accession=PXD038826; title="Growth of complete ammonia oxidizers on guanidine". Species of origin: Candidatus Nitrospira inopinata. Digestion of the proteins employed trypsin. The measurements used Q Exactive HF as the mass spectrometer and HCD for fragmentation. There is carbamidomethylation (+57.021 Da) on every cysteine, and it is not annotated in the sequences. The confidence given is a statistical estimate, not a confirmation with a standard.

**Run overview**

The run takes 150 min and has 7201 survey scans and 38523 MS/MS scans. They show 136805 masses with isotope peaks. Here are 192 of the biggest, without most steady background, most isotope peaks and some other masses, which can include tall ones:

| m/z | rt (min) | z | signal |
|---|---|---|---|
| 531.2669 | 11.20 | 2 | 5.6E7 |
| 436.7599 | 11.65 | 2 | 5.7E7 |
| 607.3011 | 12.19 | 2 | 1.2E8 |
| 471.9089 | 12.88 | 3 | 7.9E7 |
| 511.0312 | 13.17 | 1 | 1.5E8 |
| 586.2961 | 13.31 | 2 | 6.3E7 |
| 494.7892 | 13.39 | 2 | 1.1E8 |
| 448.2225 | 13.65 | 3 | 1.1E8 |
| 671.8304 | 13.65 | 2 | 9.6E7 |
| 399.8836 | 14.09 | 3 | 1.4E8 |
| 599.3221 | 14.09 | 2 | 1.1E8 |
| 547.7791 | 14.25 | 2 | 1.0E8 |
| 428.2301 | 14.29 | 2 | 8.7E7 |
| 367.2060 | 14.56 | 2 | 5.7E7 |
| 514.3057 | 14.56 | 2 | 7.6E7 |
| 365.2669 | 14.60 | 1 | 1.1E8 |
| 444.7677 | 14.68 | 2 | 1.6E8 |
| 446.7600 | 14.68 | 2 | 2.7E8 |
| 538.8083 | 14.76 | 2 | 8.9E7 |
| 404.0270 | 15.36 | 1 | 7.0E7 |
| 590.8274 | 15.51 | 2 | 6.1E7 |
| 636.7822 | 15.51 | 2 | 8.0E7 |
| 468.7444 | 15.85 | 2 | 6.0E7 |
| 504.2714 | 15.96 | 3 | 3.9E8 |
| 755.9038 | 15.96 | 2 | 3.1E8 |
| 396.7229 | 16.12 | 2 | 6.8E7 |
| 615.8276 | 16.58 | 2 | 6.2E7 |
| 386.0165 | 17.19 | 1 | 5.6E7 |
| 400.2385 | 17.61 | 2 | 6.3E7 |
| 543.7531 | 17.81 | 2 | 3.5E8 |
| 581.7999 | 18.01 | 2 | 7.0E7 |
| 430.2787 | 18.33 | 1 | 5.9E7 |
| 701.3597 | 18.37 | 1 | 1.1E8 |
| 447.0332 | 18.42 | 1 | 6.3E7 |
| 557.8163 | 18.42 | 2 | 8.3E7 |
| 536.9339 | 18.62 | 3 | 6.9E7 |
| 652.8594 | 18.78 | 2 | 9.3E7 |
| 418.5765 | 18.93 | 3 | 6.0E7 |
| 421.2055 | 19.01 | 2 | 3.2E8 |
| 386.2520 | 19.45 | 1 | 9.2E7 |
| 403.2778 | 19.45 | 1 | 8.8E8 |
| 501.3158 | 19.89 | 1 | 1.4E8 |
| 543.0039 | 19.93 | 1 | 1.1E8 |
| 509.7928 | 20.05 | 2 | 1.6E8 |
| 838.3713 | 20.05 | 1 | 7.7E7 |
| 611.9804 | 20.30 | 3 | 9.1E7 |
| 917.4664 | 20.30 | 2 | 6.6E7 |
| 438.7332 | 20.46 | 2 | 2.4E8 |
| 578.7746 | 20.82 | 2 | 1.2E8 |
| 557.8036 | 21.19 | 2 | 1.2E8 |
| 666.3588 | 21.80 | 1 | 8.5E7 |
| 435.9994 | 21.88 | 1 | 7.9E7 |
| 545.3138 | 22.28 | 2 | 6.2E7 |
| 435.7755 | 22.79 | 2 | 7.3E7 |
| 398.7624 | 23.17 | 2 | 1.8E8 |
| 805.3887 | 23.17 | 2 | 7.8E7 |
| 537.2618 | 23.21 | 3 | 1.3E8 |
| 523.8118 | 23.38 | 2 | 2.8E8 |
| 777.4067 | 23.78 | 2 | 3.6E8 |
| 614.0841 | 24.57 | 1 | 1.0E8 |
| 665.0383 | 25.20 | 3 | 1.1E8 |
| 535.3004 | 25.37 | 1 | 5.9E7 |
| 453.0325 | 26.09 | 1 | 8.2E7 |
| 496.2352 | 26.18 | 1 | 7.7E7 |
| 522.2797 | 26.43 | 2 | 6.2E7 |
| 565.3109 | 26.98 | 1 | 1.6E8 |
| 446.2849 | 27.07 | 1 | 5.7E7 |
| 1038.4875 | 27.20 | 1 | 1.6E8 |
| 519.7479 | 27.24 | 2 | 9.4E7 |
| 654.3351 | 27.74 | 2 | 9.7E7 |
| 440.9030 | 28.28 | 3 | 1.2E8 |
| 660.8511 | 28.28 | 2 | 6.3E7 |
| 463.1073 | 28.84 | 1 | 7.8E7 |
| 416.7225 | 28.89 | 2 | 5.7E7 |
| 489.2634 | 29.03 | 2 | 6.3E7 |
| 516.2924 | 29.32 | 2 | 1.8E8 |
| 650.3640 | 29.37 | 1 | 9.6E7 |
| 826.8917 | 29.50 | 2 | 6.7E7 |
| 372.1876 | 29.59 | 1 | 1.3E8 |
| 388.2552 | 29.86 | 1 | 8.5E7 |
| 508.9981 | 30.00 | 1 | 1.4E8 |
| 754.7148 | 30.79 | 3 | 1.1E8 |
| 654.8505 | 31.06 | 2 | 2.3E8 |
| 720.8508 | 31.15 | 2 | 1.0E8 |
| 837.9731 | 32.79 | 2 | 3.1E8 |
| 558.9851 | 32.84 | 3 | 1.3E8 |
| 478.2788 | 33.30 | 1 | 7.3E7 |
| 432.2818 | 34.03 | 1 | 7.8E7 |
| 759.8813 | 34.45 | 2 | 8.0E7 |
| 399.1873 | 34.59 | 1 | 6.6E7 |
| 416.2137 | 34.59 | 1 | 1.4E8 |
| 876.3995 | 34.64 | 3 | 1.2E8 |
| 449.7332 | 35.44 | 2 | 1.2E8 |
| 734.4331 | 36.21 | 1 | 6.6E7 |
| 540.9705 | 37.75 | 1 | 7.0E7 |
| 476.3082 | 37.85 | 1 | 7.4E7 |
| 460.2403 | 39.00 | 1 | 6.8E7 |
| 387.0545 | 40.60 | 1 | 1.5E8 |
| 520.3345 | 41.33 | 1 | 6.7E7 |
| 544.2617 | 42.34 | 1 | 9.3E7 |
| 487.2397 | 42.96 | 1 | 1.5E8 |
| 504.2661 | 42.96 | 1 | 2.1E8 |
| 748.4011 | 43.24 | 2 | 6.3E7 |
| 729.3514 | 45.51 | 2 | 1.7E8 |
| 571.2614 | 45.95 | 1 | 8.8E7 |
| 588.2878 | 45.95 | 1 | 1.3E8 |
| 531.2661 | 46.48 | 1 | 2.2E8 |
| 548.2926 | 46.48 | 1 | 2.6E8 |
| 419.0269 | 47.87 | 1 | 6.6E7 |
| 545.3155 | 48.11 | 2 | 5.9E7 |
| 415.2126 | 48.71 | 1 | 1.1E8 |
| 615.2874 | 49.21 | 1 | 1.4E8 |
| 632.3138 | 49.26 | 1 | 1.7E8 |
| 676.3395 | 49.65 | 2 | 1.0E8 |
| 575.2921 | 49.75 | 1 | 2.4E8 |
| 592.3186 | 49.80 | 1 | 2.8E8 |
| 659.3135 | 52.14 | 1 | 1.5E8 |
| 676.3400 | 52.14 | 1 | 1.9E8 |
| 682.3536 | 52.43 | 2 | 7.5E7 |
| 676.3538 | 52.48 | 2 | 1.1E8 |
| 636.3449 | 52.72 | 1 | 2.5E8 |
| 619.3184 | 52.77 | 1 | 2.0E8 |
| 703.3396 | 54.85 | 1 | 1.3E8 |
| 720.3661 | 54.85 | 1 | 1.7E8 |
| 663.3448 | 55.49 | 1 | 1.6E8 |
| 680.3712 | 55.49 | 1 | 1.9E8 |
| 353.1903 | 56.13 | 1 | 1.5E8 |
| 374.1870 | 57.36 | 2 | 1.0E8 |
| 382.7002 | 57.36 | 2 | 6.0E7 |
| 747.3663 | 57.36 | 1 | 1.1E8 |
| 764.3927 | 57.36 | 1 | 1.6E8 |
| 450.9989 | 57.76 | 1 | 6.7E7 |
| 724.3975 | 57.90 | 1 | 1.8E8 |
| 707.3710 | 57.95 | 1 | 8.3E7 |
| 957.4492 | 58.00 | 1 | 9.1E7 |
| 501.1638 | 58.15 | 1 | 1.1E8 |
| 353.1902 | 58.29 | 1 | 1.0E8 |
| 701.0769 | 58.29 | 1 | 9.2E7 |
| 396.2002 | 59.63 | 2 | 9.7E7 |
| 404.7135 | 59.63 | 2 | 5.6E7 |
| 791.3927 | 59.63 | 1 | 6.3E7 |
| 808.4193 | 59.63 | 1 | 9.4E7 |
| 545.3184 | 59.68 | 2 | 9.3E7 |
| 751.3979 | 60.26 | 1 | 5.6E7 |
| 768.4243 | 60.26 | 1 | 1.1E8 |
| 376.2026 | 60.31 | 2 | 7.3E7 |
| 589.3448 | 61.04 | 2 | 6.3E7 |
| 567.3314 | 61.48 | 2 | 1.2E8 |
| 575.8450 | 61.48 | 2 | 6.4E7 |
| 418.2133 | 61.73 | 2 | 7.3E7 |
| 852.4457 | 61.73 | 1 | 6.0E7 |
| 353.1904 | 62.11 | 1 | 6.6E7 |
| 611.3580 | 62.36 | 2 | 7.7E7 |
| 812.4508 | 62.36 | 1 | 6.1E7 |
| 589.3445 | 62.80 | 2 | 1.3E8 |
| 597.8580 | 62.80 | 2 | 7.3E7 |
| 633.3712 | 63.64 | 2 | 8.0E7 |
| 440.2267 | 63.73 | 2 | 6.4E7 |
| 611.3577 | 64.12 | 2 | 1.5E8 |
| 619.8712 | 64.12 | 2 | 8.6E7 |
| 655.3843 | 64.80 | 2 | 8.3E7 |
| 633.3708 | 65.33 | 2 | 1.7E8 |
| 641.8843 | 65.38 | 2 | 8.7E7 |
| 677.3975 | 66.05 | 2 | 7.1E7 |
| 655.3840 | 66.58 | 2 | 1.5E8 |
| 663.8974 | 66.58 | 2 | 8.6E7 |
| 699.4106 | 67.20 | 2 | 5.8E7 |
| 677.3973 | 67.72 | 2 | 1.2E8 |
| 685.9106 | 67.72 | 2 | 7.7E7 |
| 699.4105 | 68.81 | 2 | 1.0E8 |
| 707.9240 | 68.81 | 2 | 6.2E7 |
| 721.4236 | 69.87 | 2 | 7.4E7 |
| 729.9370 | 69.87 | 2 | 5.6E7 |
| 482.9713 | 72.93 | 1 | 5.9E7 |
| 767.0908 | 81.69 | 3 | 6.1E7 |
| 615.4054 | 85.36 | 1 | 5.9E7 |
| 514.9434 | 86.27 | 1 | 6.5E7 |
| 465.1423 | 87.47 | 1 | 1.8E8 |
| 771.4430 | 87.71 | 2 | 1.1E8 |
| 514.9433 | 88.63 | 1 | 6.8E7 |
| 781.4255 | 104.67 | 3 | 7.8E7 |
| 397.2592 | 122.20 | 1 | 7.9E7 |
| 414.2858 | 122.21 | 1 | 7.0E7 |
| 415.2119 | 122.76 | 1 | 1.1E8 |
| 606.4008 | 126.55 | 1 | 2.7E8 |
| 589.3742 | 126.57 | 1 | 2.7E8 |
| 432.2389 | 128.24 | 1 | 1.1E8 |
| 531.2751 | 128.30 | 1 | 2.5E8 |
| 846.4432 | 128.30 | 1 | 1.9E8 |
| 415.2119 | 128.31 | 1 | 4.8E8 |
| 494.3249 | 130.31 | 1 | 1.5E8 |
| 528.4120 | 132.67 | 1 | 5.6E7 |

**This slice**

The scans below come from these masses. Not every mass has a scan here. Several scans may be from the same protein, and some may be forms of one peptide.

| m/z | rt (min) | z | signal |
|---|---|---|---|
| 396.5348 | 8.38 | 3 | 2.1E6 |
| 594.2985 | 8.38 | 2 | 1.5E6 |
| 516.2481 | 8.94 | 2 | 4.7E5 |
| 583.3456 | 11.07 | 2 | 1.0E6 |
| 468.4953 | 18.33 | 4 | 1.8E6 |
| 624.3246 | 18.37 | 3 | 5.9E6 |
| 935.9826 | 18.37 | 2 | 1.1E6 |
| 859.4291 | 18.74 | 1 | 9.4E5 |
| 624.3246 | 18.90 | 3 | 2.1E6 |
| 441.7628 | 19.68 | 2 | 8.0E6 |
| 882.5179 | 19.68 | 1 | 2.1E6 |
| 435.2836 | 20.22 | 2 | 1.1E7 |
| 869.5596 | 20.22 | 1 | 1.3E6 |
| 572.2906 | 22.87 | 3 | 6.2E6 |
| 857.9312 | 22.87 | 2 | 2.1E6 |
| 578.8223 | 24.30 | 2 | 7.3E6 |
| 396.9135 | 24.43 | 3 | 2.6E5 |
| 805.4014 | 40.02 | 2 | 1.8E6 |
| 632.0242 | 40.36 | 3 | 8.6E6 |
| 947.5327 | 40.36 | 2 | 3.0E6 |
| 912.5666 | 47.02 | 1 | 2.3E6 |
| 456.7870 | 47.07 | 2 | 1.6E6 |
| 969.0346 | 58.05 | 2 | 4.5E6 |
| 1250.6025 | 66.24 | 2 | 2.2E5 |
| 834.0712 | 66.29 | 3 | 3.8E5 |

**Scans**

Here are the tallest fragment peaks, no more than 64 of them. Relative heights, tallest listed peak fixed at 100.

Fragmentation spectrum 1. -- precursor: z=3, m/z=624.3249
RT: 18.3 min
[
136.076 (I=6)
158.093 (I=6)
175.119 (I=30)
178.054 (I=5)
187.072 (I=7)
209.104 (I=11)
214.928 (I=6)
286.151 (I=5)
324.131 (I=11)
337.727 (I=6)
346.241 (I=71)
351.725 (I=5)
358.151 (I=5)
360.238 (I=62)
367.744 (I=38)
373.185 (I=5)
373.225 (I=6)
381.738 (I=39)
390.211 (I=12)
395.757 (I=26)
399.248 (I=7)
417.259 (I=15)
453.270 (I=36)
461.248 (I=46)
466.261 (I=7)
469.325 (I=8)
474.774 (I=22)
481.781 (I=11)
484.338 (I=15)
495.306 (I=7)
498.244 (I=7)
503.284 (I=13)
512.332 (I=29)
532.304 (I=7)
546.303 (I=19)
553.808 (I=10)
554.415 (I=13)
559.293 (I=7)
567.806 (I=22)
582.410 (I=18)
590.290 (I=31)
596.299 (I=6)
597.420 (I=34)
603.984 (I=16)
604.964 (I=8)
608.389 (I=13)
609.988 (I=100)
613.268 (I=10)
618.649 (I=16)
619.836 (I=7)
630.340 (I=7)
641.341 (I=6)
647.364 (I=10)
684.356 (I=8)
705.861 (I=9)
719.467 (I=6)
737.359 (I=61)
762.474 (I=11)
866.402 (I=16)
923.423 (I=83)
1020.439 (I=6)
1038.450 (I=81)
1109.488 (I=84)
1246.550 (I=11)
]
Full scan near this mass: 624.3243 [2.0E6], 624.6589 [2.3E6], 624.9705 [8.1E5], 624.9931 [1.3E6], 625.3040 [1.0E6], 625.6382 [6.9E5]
Best hit: RAK(carb)IIHADGEFEASQR
ID confidence: fair, 80%
Alternatives: (carb)-RAKIIHADGEFEASQR - speculative, 10%
These differ only in where the modification sits.
Assigned peaks, taking the likeliest candidate:
y(1)-NH3	158.09
y(1)	175.12
internal-AD	187.07
internal-HA	209.10
y(2)-NH3	286.15
internal-HAD	324.13
y(3)-NH3	373.19
b(6)-NH3++	373.23
b(6)++	381.74
y(3)	390.21
b(3)	399.25
b(7)++	417.26
y(4)	461.25
b(8)-NH3++	466.26
b(8)++	474.77
a(4)	484.34
b(4)-NH3	495.31
b(9)++	503.28
b(4)	512.33
b(10)-NH3++	559.29
b(10)++	567.81
y(5)	590.29
b(5)-NH3	608.39
p-NH3+++	618.65
b(11)++	641.34
b(12)++	705.86
y(6)	737.36
b(6)	762.47
y(7)	866.40
y(8)	923.42
y(9)-H2O	1020.44
y(9)	1038.45
y(10)	1109.49
y(11)	1246.55

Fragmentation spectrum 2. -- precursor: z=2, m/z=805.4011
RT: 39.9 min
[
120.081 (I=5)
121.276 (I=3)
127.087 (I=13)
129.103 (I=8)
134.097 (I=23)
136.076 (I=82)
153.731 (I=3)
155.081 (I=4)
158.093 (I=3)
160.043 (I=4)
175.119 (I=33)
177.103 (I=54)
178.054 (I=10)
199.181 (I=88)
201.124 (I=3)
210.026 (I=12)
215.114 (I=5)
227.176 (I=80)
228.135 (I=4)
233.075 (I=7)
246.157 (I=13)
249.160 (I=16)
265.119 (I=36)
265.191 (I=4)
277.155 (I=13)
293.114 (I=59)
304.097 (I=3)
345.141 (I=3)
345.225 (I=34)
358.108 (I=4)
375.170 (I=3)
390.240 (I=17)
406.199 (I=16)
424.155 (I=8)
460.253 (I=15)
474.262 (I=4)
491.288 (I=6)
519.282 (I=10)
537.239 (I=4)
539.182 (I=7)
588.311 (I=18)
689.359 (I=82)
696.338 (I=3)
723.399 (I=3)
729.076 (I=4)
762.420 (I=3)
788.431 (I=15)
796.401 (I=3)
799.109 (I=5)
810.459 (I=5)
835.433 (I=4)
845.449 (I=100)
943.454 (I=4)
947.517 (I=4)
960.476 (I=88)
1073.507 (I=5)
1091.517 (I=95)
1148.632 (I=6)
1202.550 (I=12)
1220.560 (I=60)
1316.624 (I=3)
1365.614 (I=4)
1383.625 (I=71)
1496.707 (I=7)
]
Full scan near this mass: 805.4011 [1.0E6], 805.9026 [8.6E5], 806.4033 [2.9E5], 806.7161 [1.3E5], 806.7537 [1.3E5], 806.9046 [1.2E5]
Best hit: ILYEMDGVTQDVAR
ID confidence: firm, 99%
Assigned peaks:
Imm-Y	136.08
y(1)-NH3	158.09
y(1)	175.12
a(2)	199.18
internal-VT	201.12
b(2)	227.18
y(2)	246.16
internal-LY-CO	249.16
internal-YE-CO	265.12
internal-LY	277.16
internal-YE	293.11
internal-MDG	304.10
internal-TQD	345.14
y(3)	345.23
b(3)	390.24
internal-LYE	406.20
internal-YEM	424.16
y(4)	460.25
a(4)	491.29
b(4)	519.28
internal-LYEM	537.24
internal-YEMD	539.18
y(5)	588.31
y(6)	689.36
y(7)	788.43
p-H2O++	796.40
y(8)	845.45
y(9)-NH3	943.45
y(9)	960.48
y(10)-H2O	1073.51
y(10)	1091.52
y(11)-H2O	1202.55
y(11)	1220.56
y(12)-H2O	1365.61
y(12)	1383.63
y(13)	1496.71

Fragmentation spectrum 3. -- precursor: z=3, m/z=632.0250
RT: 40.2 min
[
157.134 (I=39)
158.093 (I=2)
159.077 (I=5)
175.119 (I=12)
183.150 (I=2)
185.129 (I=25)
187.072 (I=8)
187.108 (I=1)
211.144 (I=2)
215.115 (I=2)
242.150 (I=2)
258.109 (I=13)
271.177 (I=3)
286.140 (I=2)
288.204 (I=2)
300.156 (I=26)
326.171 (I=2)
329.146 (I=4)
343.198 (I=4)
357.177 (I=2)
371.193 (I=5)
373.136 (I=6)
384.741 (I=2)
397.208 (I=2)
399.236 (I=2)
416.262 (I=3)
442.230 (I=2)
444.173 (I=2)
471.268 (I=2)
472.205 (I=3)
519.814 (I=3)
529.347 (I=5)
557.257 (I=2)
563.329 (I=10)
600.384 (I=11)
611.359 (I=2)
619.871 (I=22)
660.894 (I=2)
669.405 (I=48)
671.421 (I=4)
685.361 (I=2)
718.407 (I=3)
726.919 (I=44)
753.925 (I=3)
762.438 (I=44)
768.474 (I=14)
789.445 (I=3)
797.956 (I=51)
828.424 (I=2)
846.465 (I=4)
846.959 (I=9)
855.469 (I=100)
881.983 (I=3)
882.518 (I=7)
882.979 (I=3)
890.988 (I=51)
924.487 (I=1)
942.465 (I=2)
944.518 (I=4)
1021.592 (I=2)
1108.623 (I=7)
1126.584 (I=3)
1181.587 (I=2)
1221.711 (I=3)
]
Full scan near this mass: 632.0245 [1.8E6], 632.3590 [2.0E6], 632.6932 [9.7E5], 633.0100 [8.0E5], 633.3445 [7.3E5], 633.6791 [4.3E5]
Best hit: LADAADVISRNPAALQLR
ID confidence: firm, 99%
Assigned peaks:
a(2)	157.13
y(1)-NH3	158.09
internal-AD-CO	159.08
y(1)	175.12
b(2)	185.13
internal-AD	187.07
internal-LQ	242.15
internal-ADA	258.11
y(2)-NH3	271.18
internal-ADV	286.14
y(2)	288.20
b(3)	300.16
internal-ADAA	329.15
a(4)	343.20
internal-AADV	357.18
b(4)	371.19
internal-DAAD	373.14
y(7)++	384.74
y(3)-NH3	399.24
y(3)	416.26
b(5)	442.23
internal-ISRN	471.27
y(9)++	519.81
y(4)	529.35
b(6)	557.26
y(10)++	563.33
y(5)	600.38
y(11)-NH3++	611.36
y(11)++	619.87
y(12)-NH3++	660.89
y(12)++	669.41
y(6)	671.42
y(13)-NH3++	718.41
y(13)++	726.92
y(14)-NH3++	753.93
y(14)++	762.44
y(7)	768.47
y(15)-NH3++	789.45
y(15)++	797.96
y(16)-H2O++	846.47
y(16)-NH3++	846.96
y(16)++	855.47
y(17)-H2O++	881.98
y(8)	882.52
y(17)++	890.99
y(9)-NH3	1021.59
y(10)-NH3	1108.62
b(11)	1126.58
y(11)-NH3	1221.71

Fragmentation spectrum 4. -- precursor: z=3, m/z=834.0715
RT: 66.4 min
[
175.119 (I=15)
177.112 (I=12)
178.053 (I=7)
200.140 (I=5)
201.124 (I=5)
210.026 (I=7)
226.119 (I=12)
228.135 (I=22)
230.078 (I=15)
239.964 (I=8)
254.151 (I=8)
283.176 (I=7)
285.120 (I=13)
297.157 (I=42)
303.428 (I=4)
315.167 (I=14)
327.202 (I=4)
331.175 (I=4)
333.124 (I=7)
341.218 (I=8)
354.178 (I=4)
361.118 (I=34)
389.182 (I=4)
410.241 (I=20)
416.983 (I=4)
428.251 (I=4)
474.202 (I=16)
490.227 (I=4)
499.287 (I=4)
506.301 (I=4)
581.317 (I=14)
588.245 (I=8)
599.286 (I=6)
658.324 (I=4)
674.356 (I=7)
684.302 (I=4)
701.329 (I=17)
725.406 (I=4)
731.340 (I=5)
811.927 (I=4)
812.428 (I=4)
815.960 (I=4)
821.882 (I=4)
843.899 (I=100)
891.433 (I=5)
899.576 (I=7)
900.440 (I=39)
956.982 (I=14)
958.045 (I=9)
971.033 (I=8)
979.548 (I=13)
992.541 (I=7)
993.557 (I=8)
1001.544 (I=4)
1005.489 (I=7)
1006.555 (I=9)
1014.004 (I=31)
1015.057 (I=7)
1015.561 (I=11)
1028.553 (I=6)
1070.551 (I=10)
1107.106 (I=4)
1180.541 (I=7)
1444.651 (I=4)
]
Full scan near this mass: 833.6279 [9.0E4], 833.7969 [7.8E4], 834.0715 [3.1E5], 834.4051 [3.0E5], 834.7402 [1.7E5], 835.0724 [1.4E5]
Best hit: (carb)-ADMLNLLPQYTPEQFDSRYR
ID confidence: good, 85%
Assigned peaks:
y(1)	175.12
internal-LN-CO	200.14
internal-PQ	226.12
internal-LN	228.14
b(2)	230.08
a(3)	333.12
internal-LNL	341.22
b(3)	361.12
internal-PQY	389.18
b(4)	474.20
internal-PQYT	490.23
y(4)	581.32
b(5)	588.25
y(9)++	599.29
b(6)-NH3	684.30
b(6)	701.33
y(11)++	731.34
y(13)++	843.90
y(14)-H2O++	891.43
y(14)++	900.44
y(15)++	956.98
y(16)-NH3++	1005.49
y(16)++	1014.00
y(17)++	1070.55
y(9)-NH3	1180.54
y(11)-NH3	1444.65

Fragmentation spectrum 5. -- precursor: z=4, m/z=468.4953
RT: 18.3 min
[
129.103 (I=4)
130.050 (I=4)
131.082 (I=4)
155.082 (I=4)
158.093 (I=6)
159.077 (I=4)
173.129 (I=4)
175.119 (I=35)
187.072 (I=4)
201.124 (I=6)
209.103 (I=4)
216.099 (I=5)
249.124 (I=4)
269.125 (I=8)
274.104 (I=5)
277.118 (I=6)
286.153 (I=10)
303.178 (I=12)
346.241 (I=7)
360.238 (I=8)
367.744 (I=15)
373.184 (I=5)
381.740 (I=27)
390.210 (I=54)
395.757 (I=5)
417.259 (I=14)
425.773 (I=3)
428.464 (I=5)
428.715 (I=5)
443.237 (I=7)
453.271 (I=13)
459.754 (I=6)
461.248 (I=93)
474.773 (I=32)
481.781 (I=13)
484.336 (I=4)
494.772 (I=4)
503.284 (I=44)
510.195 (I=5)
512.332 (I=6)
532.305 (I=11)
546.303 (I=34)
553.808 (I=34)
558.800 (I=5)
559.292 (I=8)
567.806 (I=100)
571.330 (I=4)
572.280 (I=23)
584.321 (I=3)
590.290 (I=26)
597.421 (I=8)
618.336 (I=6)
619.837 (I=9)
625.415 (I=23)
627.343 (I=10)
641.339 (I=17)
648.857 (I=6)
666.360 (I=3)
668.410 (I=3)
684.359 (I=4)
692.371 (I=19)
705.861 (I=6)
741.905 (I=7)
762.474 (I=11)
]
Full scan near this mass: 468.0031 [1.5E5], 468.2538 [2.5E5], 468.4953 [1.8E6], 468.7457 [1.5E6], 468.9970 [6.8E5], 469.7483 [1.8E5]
Best hit: RAK(carb)IIHADGEFEASQR
ID confidence: fair, 70%
Alternatives: (carb)-RAKIIHADGEFEASQR - speculative, 15%
These differ only in where the modification sits.
Assigned peaks, taking the likeliest candidate:
internal-AS-CO	131.08
y(1)-NH3	158.09
internal-AS	159.08
y(1)	175.12
internal-AD	187.07
internal-HA	209.10
internal-SQ	216.10
internal-EF-CO	249.12
internal-EF	277.12
y(2)-NH3	286.15
y(2)	303.18
y(3)-NH3	373.18
b(6)++	381.74
y(3)	390.21
b(7)++	417.26
y(4)-H2O	443.24
y(4)	461.25
b(8)++	474.77
a(4)	484.34
b(9)-NH3++	494.77
b(9)++	503.28
b(4)	512.33
b(10)-H2O++	558.80
b(10)-NH3++	559.29
b(10)++	567.81
y(5)	590.29
a(5)	597.42
b(5)	625.42
b(11)++	641.34
b(12)++	705.86
b(6)	762.47

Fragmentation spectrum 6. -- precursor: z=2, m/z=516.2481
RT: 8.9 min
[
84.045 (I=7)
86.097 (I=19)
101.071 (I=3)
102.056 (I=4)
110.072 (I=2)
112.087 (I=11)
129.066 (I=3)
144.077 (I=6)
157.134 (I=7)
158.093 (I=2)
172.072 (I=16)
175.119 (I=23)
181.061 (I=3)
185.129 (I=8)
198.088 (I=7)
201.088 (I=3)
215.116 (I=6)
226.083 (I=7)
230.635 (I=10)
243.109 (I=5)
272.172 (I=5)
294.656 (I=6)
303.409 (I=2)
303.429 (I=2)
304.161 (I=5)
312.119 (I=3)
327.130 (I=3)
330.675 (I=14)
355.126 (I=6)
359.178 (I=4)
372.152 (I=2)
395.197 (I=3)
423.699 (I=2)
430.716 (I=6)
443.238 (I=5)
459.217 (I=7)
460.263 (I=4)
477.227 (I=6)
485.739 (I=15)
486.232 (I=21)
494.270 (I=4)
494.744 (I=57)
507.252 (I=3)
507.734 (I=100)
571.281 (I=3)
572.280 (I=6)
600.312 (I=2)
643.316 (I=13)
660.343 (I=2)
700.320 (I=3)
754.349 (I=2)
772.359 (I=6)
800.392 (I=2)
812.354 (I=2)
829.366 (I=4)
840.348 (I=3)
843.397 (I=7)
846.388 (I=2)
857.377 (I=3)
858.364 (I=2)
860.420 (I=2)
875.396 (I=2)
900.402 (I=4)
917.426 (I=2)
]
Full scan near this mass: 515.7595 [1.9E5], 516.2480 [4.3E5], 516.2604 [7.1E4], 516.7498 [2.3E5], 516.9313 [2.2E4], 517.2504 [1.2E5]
Best hit: (carb)-QAEAERER
ID confidence: good, 85%
Assigned peaks:
Imm-E-H2O	84.05
Imm-Q	101.07
Imm-E	102.06
Imm-R-NH3	112.09
a(1)	144.08
y(1)-NH3	158.09
b(1)	172.07
y(1)	175.12
internal-AE	201.09
a(2)	215.12
b(2)-NH3	226.08
b(2)	243.11
y(2)	304.16
y(5)++	330.68
b(3)-NH3	355.13
b(3)	372.15
y(6)++	395.20
y(7)++	430.72
y(3)-NH3	443.24
y(3)	460.26
internal-EAER	486.23
p-NH3++	507.73
y(4)-NH3	572.28
y(5)-NH3	643.32
y(5)	660.34
y(6)-NH3	772.36
b(7)-NH3	840.35
y(7)-NH3	843.40
b(7)	857.38
y(7)	860.42

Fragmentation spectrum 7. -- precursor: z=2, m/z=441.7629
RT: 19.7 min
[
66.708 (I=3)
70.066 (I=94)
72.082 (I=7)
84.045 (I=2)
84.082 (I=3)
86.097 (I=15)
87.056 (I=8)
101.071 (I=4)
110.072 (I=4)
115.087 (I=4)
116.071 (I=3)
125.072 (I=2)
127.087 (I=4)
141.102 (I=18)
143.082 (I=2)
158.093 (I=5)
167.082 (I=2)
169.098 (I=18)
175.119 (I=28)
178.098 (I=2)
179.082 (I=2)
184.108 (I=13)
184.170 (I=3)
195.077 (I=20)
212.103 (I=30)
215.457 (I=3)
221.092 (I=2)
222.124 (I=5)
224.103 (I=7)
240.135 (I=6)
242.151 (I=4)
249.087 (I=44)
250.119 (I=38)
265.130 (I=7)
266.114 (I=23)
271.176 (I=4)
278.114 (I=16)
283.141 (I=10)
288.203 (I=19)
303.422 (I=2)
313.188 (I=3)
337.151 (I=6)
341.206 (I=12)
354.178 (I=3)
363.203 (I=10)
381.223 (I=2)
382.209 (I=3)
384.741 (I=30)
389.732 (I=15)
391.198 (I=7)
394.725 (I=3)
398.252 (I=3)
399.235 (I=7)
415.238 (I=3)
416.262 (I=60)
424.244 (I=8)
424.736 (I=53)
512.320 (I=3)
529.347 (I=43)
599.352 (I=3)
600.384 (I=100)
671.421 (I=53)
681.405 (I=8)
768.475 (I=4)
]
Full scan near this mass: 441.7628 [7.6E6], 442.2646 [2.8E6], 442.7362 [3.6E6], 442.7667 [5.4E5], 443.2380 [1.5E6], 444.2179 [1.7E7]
Relative to scan 3, this peptide measures about 1011.54 Da lighter. Recurring here: scan 3's y(1), y(2), y(3), y(4), y(5), y(6), y(7) and y(7)++.
Best hit: NPAALQLR
ID confidence: firm, 99%
Assigned peaks:
Imm-P	70.07
Imm-Q-NH3	84.05
Imm-L/I	86.10
a(1)	87.06
Imm-Q	101.07
internal-AA-CO	115.09
internal-PA-CO	141.10
internal-AA	143.08
y(1)-NH3	158.09
internal-PA	169.10
y(1)	175.12
a(2)	184.11
b(2)-NH3	195.08
b(2)	212.10
internal-PAA	240.14
internal-LQ	242.15
b(3)-H2O	265.13
b(3)-NH3	266.11
y(2)-NH3	271.18
b(3)	283.14
y(2)	288.20
internal-ALQ	313.19
b(4)-NH3	337.15
b(4)	354.18
y(7)++	384.74
y(3)-H2O	398.25
y(3)-NH3	399.24
y(3)	416.26
y(4)-NH3	512.32
y(4)	529.35
y(5)	600.38
y(6)	671.42
y(7)	768.48

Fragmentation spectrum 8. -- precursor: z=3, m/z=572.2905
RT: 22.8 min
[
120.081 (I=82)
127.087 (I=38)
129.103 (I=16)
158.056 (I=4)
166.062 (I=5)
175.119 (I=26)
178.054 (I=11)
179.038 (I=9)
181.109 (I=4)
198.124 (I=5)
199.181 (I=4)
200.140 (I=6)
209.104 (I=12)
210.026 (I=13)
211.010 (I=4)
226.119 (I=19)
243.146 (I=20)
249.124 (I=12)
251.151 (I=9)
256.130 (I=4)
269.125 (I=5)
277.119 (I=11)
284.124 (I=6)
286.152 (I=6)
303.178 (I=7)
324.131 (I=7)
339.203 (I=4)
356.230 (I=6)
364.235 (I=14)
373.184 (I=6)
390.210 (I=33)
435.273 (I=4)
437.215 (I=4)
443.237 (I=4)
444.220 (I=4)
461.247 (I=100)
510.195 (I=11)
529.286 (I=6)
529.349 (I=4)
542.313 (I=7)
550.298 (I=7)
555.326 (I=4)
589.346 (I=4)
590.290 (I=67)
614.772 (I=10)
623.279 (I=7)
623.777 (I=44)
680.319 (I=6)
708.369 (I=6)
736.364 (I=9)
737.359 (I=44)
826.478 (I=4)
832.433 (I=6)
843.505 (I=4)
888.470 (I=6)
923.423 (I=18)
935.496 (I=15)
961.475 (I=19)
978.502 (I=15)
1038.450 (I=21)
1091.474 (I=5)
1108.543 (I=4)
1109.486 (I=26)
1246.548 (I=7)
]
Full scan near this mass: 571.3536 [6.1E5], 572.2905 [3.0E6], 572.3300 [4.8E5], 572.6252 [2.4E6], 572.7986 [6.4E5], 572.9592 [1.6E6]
Best hit: AK(carb)IIHADGEFEASQR
ID confidence: good, 85%
Alternatives: (carb)-AKIIHADGEFEASQR - speculative, 5%
These differ only in where the modification sits.
Assigned peaks, taking the likeliest candidate:
Imm-F	120.08
y(1)	175.12
internal-HA-CO	181.11
internal-HA	209.10
b(2)-NH3	226.12
b(2)	243.15
internal-EF-CO	249.12
internal-IH	251.15
internal-EF	277.12
y(2)-NH3	286.15
y(2)	303.18
internal-HAD	324.13
b(3)	356.23
internal-IIH	364.24
y(3)-NH3	373.18
y(3)	390.21
internal-IIHA	435.27
internal-IHAD	437.22
y(4)-H2O	443.24
y(4)-NH3	444.22
y(4)	461.25
b(5)-NH3	589.35
y(5)	590.29
y(11)-H2O++	614.77
y(11)++	623.78
y(12)++	680.32
y(6)	737.36
b(8)-NH3	832.43
y(8)	923.42
b(9)-NH3	961.48
b(9)	978.50
y(9)	1038.45
y(10)-H2O	1091.47
b(10)-NH3	1108.54
y(10)	1109.49
y(11)	1246.55

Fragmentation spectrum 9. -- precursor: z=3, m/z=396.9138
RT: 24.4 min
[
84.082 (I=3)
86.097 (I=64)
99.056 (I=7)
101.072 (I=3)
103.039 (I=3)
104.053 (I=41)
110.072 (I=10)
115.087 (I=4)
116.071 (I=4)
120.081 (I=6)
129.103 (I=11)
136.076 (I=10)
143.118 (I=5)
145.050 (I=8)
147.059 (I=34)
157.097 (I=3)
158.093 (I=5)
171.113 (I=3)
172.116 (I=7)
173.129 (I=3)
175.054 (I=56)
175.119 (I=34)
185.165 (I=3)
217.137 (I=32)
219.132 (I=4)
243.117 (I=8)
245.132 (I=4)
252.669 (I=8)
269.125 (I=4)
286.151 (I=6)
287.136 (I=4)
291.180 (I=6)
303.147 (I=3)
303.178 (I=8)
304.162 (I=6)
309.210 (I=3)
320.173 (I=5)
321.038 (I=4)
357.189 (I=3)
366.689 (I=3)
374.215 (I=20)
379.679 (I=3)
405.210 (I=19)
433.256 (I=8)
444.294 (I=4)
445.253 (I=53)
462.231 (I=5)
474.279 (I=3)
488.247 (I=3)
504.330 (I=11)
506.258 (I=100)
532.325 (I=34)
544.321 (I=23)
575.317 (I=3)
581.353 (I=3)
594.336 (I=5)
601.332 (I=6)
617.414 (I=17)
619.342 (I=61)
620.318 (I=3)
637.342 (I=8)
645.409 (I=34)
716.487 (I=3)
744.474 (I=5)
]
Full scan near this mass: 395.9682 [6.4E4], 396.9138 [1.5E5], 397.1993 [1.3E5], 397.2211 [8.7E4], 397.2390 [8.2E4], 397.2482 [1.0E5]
Best hit: YRLVIVAAQR
ID confidence: firm, 99%
Assigned peaks:
Imm-L/I	86.10
Imm-Q	101.07
Imm-Y	136.08
y(1)-NH3	158.09
y(1)	175.12
y(2)-NH3	286.15
b(2)-NH3	303.15
y(2)	303.18
b(2)	320.17
y(3)-NH3	357.19
y(3)	374.22
b(3)	433.26
y(4)	445.25
a(4)	504.33
b(4)	532.33
y(5)	544.32
a(5)	617.41
b(5)	645.41
a(6)	716.49
b(6)	744.47

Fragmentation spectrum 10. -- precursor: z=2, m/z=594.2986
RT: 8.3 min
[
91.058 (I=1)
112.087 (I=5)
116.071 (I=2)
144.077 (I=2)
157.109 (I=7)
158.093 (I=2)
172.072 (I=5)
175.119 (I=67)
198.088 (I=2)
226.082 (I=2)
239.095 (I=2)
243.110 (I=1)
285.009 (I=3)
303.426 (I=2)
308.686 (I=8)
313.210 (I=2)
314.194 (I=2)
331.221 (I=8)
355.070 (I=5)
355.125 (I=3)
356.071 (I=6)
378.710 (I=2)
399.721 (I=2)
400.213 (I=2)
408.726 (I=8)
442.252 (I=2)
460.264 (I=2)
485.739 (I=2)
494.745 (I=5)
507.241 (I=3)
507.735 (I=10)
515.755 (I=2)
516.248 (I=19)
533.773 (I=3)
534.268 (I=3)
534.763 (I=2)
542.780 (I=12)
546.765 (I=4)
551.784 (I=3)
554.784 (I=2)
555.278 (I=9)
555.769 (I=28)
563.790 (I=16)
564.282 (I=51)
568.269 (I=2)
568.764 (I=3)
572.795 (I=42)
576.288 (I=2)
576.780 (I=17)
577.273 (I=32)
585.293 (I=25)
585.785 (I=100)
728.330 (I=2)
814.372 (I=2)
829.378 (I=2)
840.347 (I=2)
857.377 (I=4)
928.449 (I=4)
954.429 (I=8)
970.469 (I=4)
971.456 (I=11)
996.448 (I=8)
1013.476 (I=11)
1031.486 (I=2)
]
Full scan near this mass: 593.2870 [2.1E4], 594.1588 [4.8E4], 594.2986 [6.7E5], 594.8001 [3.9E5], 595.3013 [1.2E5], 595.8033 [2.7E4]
Against scan 6, this peptide measures about 156.10 Da heavier. Shared peaks include scan 6's b(1), b(2), b(7) and y(1). Shifted by that mass, divided by the ion's charge: scan 6's y(2) to 460.26 (y(3) here), y(5)++ to 408.73 (y(6)++ here).
Best hit: (carb)-QAEAERERR
ID confidence: good, 85%
Assigned peaks:
Imm-R-NH3	112.09
a(1)	144.08
y(1)-H2O	157.11
y(1)-NH3	158.09
b(1)	172.07
y(1)	175.12
b(2)-NH3	226.08
b(2)	243.11
y(4)++	308.69
y(2)-H2O	313.21
y(2)-NH3	314.19
y(2)	331.22
b(3)-NH3	355.13
y(6)-H2O++	399.72
y(6)-NH3++	400.21
y(6)++	408.73
y(3)-H2O	442.25
y(3)	460.26
b(8)++	507.24
p-H2O++	585.29
p-NH3++	585.79
b(6)	728.33
a(7)	829.38
b(7)-NH3	840.35
b(7)	857.38
b(8)-NH3	996.45
b(8)	1013.48

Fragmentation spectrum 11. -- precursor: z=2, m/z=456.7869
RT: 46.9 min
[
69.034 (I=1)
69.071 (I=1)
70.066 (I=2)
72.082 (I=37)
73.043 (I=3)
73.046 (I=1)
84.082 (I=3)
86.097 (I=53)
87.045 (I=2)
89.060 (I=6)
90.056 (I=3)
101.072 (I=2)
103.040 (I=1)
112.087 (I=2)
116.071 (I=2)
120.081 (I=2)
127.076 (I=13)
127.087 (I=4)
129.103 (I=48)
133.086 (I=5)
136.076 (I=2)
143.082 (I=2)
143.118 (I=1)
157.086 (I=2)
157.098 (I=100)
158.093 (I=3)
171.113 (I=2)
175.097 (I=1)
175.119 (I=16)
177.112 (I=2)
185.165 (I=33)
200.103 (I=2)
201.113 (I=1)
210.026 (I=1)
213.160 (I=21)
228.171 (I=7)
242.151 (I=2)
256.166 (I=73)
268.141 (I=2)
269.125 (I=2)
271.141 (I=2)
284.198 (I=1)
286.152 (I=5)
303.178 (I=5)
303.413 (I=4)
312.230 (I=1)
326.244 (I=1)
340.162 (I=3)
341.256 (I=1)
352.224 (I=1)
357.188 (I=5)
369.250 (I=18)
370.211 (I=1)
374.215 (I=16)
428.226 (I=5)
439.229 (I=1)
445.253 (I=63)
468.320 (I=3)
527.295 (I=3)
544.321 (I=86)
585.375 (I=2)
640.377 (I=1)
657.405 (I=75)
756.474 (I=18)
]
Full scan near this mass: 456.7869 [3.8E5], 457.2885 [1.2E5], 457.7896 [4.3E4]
Compared with scan 9, this peptide measures about 276.16 Da lighter. Recurring here: that scan's y(1), y(2), y(3), y(4) and y(5). Shifted by that mass: scan 9's b(3) to 157.10 (b(1) here), b(4) to 256.17 (b(2) here), b(5) to 369.25 (b(3) here), b(6) to 468.32 (b(4) here).
Best hit: (carb)-LVIVAAQR
ID confidence: good, 90%
Assigned peaks:
Imm-V	72.08
Imm-L/I	86.10
Imm-Q	101.07
Imm-R-NH3	112.09
a(1)	129.10
internal-AA	143.08
internal-VA-CO	143.12
b(1)	157.10
y(1)-NH3	158.09
internal-VA	171.11
y(1)	175.12
internal-VI-CO	185.17
internal-AQ	200.10
internal-VI	213.16
a(2)	228.17
internal-VAA	242.15
b(2)	256.17
internal-AAQ	271.14
internal-IVA	284.20
y(2)-NH3	286.15
y(2)	303.18
internal-VIV	312.23
a(3)	341.26
y(3)-NH3	357.19
b(3)	369.25
internal-VAAQ	370.21
y(3)	374.22
y(4)-NH3	428.23
y(4)	445.25
b(4)	468.32
y(5)-NH3	527.30
y(5)	544.32
y(6)-NH3	640.38
y(6)	657.41
y(7)	756.47

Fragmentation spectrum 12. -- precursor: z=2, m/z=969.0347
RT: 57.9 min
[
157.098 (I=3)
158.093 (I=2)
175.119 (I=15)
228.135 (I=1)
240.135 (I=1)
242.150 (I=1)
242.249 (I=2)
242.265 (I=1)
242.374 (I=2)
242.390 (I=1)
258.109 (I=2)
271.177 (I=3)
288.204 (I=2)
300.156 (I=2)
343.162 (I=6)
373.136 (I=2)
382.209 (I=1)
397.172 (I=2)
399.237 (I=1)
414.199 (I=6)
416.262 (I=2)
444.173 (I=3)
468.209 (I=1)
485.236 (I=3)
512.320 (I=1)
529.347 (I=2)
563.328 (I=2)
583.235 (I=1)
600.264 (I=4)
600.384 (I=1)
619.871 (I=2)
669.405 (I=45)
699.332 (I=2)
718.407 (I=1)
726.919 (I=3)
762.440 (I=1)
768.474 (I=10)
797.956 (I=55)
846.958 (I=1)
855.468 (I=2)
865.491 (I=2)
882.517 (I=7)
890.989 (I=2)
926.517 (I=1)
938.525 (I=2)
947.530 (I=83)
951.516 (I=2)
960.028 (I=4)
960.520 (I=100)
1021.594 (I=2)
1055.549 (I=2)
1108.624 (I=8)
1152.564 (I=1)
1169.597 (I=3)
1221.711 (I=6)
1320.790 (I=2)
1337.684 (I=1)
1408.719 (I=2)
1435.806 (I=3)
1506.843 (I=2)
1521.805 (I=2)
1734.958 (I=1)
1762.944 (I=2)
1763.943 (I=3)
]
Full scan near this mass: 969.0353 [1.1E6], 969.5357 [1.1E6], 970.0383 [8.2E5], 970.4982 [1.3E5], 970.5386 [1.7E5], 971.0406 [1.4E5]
Against scan 3, the neutral mass is about 43.00 Da heavier. Recurring here: that scan's y(10)++, y(11)++, y(12)++, y(13)++, y(14)++, y(15)++, y(16)++ and y(17)++. Moved by the same mass: that scan's b(2) to 228.14, b(3) to 343.16, b(4) to 414.20, b(5) to 485.24, b(6) to 600.26.
Best hit: (carb)-LADAADVISRNPAALQLR
ID confidence: fair, 75%
Assigned peaks:
b(1)	157.10
y(1)-NH3	158.09
y(1)	175.12
b(2)	228.14
internal-PAA	240.14
internal-LQ	242.15
internal-ADA	258.11
y(2)-NH3	271.18
y(2)	288.20
b(3)	343.16
internal-DAAD	373.14
y(3)-NH3	399.24
b(4)	414.20
y(3)	416.26
b(5)	485.24
y(4)-NH3	512.32
y(4)	529.35
y(10)++	563.33
b(6)	600.26
y(5)	600.38
y(11)++	619.87
y(12)++	669.41
b(7)	699.33
y(13)-NH3++	718.41
y(13)++	726.92
y(14)++	762.44
y(7)	768.47
y(15)++	797.96
y(16)-NH3++	846.96
y(16)++	855.47
y(8)-NH3	865.49
y(8)	882.52
y(17)++	890.99
p-H2O++	960.03
p-NH3++	960.52
y(9)-NH3	1021.59
b(10)	1055.55
y(10)-NH3	1108.62
b(11)-NH3	1152.56
b(11)	1169.60
y(11)-NH3	1221.71
b(13)	1337.68
b(14)	1408.72
y(13)-NH3	1435.81
y(14)-NH3	1506.84
b(15)	1521.81
a(17)	1734.96
b(17)	1762.94
y(17)-NH3	1763.94

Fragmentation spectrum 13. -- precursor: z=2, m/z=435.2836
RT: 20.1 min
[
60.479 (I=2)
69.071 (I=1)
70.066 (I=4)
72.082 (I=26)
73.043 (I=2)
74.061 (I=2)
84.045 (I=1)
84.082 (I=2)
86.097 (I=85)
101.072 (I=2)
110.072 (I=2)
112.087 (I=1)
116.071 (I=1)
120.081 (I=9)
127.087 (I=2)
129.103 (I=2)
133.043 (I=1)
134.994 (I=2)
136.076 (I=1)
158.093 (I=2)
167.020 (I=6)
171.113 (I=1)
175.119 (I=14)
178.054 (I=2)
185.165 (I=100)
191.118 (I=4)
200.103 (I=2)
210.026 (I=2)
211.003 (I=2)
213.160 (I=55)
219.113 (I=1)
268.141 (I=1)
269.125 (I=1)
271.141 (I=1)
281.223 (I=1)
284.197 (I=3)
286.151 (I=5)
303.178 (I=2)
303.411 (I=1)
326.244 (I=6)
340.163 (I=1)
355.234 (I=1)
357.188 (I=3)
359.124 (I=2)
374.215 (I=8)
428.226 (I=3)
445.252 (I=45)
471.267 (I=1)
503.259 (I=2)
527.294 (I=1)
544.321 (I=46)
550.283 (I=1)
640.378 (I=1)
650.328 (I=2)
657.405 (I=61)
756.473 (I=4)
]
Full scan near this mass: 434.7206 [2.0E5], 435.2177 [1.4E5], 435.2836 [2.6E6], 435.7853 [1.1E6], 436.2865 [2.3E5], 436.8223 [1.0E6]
Relative to scan 11, the neutral mass is about 43.01 Da lighter. The peaks in common include scan 11's y(1), y(2), y(3), y(4), y(5), y(6) and y(7). Moved by the same mass: scan 11's b(2) to 213.16, b(3) to 326.24.
Best hit: LVIVAAQR
ID confidence: firm, 99%
Assigned peaks:
Imm-V	72.08
Imm-Q-NH3	84.05
Imm-L/I	86.10
Imm-Q	101.07
Imm-R-NH3	112.09
y(1)-NH3	158.09
internal-VA	171.11
y(1)	175.12
a(2)	185.17
internal-AQ	200.10
b(2)	213.16
internal-AAQ	271.14
internal-IVA	284.20
y(2)-NH3	286.15
y(2)	303.18
b(3)	326.24
internal-IVAA	355.23
y(3)-NH3	357.19
y(3)	374.22
y(4)-NH3	428.23
y(4)	445.25
y(5)-NH3	527.29
y(5)	544.32
y(6)-NH3	640.38
y(6)	657.41
y(7)	756.47

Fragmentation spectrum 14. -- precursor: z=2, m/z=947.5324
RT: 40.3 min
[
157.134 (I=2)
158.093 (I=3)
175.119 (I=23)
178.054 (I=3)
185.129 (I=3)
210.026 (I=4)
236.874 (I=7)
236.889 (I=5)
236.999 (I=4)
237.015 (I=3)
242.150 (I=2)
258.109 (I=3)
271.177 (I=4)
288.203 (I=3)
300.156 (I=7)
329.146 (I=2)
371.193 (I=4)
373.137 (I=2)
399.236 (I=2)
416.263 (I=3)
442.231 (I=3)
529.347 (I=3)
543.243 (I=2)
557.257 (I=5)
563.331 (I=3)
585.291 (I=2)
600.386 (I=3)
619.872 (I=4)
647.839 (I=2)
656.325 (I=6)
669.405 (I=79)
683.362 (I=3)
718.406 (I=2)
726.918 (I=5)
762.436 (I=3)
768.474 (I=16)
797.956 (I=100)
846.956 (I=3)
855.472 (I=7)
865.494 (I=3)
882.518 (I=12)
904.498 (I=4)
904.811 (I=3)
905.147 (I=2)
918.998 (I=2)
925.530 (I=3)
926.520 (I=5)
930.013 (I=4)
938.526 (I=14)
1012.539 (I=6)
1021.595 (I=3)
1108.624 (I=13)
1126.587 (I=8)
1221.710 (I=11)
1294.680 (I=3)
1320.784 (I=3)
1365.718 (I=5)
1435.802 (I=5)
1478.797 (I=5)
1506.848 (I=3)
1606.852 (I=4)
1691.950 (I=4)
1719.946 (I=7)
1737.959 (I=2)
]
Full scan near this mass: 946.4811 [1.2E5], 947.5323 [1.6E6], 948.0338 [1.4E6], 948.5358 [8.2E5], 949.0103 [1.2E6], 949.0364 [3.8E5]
Same neutral mass as scan 3, in a different charge state and at about the same time. Shared peaks include scan 3's y(8), y(10)++, y(11)++, y(12)++, y(13)++, y(14)++, y(15)++ and y(16)++.
Best hit: LADAADVISRNPAALQLR
ID confidence: firm, 99%
Assigned peaks:
a(2)	157.13
y(1)-NH3	158.09
y(1)	175.12
b(2)	185.13
internal-LQ	242.15
internal-ADA	258.11
y(2)-NH3	271.18
y(2)	288.20
b(3)	300.16
internal-ADAA	329.15
b(4)	371.19
internal-DAAD	373.14
y(3)-NH3	399.24
y(3)	416.26
b(5)	442.23
y(4)	529.35
b(6)	557.26
y(10)++	563.33
y(5)	600.39
y(11)++	619.87
b(13)++	647.84
b(7)	656.33
y(12)++	669.41
b(14)++	683.36
y(13)-NH3++	718.41
y(13)++	726.92
y(14)++	762.44
y(7)	768.47
y(15)++	797.96
y(16)-NH3++	846.96
y(16)++	855.47
y(8)-NH3	865.49
y(8)	882.52
p-H2O++	938.53
b(10)	1012.54
y(9)-NH3	1021.60
y(10)-NH3	1108.62
b(11)	1126.59
y(11)-NH3	1221.71
b(13)	1294.68
y(12)-NH3	1320.78
b(14)	1365.72
y(13)-NH3	1435.80
b(15)	1478.80
y(14)-NH3	1506.85
b(16)	1606.85
a(17)	1691.95
b(17)	1719.95

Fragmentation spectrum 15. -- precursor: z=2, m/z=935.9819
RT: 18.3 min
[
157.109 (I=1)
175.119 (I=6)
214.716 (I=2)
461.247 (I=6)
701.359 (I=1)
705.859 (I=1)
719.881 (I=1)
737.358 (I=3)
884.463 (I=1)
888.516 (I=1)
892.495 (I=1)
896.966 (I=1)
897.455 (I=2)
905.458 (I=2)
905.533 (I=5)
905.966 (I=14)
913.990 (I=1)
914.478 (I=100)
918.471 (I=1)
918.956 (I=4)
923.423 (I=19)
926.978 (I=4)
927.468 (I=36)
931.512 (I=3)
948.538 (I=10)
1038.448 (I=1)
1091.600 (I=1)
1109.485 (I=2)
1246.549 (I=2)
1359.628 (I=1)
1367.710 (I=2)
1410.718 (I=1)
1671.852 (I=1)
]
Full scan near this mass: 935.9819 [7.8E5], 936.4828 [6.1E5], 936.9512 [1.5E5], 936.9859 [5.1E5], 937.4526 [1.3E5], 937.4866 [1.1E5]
Best hit: (carb)-RAKIIHADGEFEASQR
ID confidence: tentative, 50%
Alternatives: RAK(carb)IIHADGEFEASQR - tentative, 40%
These differ only in where the modification sits.
Assigned peaks, taking the likeliest candidate:
y(1)-H2O	157.11
y(1)	175.12
y(4)	461.25
b(12)++	705.86
y(6)	737.36
y(8)	923.42
p-H2O++	926.98
p-NH3++	927.47
b(8)-NH3	931.51
b(8)	948.54
y(9)	1038.45
y(10)	1109.49
y(11)	1246.55
y(12)	1359.63
b(12)	1410.72
y(15)	1671.85

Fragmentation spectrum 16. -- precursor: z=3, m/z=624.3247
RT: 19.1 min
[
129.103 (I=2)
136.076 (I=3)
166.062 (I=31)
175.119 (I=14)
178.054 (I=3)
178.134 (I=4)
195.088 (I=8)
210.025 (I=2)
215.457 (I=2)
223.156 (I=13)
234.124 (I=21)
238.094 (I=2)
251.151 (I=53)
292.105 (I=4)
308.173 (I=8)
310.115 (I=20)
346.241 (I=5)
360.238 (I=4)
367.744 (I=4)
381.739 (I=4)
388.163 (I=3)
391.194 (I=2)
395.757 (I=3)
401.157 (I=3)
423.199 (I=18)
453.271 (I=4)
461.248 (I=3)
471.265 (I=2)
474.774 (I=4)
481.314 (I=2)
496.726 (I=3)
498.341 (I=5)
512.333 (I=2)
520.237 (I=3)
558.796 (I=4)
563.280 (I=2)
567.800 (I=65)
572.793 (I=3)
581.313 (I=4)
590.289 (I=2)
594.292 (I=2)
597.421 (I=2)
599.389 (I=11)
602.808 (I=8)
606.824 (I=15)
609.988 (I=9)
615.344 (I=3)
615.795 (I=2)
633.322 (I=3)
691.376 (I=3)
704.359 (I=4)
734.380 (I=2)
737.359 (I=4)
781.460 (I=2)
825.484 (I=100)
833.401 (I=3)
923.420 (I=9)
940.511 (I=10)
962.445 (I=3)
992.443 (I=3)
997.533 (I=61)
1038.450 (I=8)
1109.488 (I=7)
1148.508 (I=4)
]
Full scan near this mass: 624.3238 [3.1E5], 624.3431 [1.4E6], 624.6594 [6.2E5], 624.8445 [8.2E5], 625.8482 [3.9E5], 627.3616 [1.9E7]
Best hit: (carb)-RAKIIHADGEFEASQR
ID confidence: tentative, 50%
Alternatives: RAK(carb)IIHADGEFEASQR - speculative, 30%
These differ only in where the modification sits.
Assigned peaks, taking the likeliest candidate:
y(1)	175.12
b(6)++	381.74
y(4)	461.25
b(8)++	474.77
b(4)	512.33
b(10)-H2O++	558.80
b(10)++	567.80
y(5)	590.29
y(6)	737.36
y(8)	923.42
y(9)	1038.45
y(10)	1109.49

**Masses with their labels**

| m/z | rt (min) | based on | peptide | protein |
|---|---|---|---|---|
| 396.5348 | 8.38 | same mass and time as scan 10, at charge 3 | (carb)-QAEAERERR | Protein QmcA (A0A0S4KSJ5) |
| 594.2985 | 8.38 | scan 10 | (carb)-QAEAERERR | Protein QmcA (A0A0S4KSJ5) |
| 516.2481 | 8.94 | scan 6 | (carb)-QAEAERER | Protein QmcA (A0A0S4KSJ5) |
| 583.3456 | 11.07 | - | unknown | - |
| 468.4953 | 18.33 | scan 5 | RAK(carb)IIHADGEFEASQR (site uncertain) | Protein QmcA (A0A0S4KSJ5) |
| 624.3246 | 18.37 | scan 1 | RAK(carb)IIHADGEFEASQR (site uncertain) | Protein QmcA (A0A0S4KSJ5) |
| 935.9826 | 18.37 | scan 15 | (carb)-RAKIIHADGEFEASQR (site uncertain) | Protein QmcA (A0A0S4KSJ5) |
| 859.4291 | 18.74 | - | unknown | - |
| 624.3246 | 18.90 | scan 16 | (carb)-RAKIIHADGEFEASQR (only a guess) | Protein QmcA (A0A0S4KSJ5), if the peptide is right |
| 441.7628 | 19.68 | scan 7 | NPAALQLR | Protein QmcA (A0A0S4KSJ5) |
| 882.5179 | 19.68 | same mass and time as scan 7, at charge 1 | NPAALQLR | Protein QmcA (A0A0S4KSJ5) |
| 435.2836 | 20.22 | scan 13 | LVIVAAQR | rpoZ |
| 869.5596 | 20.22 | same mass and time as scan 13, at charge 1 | LVIVAAQR | rpoZ |
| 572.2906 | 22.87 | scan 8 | AK(carb)IIHADGEFEASQR (site uncertain) | Protein QmcA (A0A0S4KSJ5) |
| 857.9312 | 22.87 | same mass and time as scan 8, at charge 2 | AK(carb)IIHADGEFEASQR (site uncertain) | Protein QmcA (A0A0S4KSJ5) |
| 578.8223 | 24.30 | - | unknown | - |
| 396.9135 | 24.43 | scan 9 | YRLVIVAAQR | rpoZ |
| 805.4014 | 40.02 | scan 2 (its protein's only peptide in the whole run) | ILYEMDGVTQDVAR | rplP (rests on one peptide) |
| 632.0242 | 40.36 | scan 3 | LADAADVISRNPAALQLR | Protein QmcA (A0A0S4KSJ5) |
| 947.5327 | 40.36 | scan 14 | LADAADVISRNPAALQLR | Protein QmcA (A0A0S4KSJ5) |
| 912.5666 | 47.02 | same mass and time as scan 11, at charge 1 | (carb)-LVIVAAQR | rpoZ |
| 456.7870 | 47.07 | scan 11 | (carb)-LVIVAAQR | rpoZ |
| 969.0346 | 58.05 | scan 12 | (carb)-LADAADVISRNPAALQLR (uncertain) | Protein QmcA (A0A0S4KSJ5), if the peptide is right |
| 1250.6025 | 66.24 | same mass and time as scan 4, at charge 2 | (carb)-ADMLNLLPQYTPEQFDSRYR | rpoZ |
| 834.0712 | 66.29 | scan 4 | (carb)-ADMLNLLPQYTPEQFDSRYR | rpoZ |

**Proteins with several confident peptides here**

- Scans 1, 3, 5, 6, 7, 8, 10, 14 and 15: 6 peptides of Protein QmcA (NITINOP_1306, A0A0S4KSJ5, Candidatus Nitrospira). These scans cover residues 180-221 of its 259 residues. Scans 12 and 16 may belong here too.
- Scans 4, 9, 11 and 13: 3 peptides of DNA-directed RNA polymerase subunit omega (rpoZ, A0A0S4KZ79, Candidatus Nitrospira). These scans cover residues 2-29 of its 119 residues.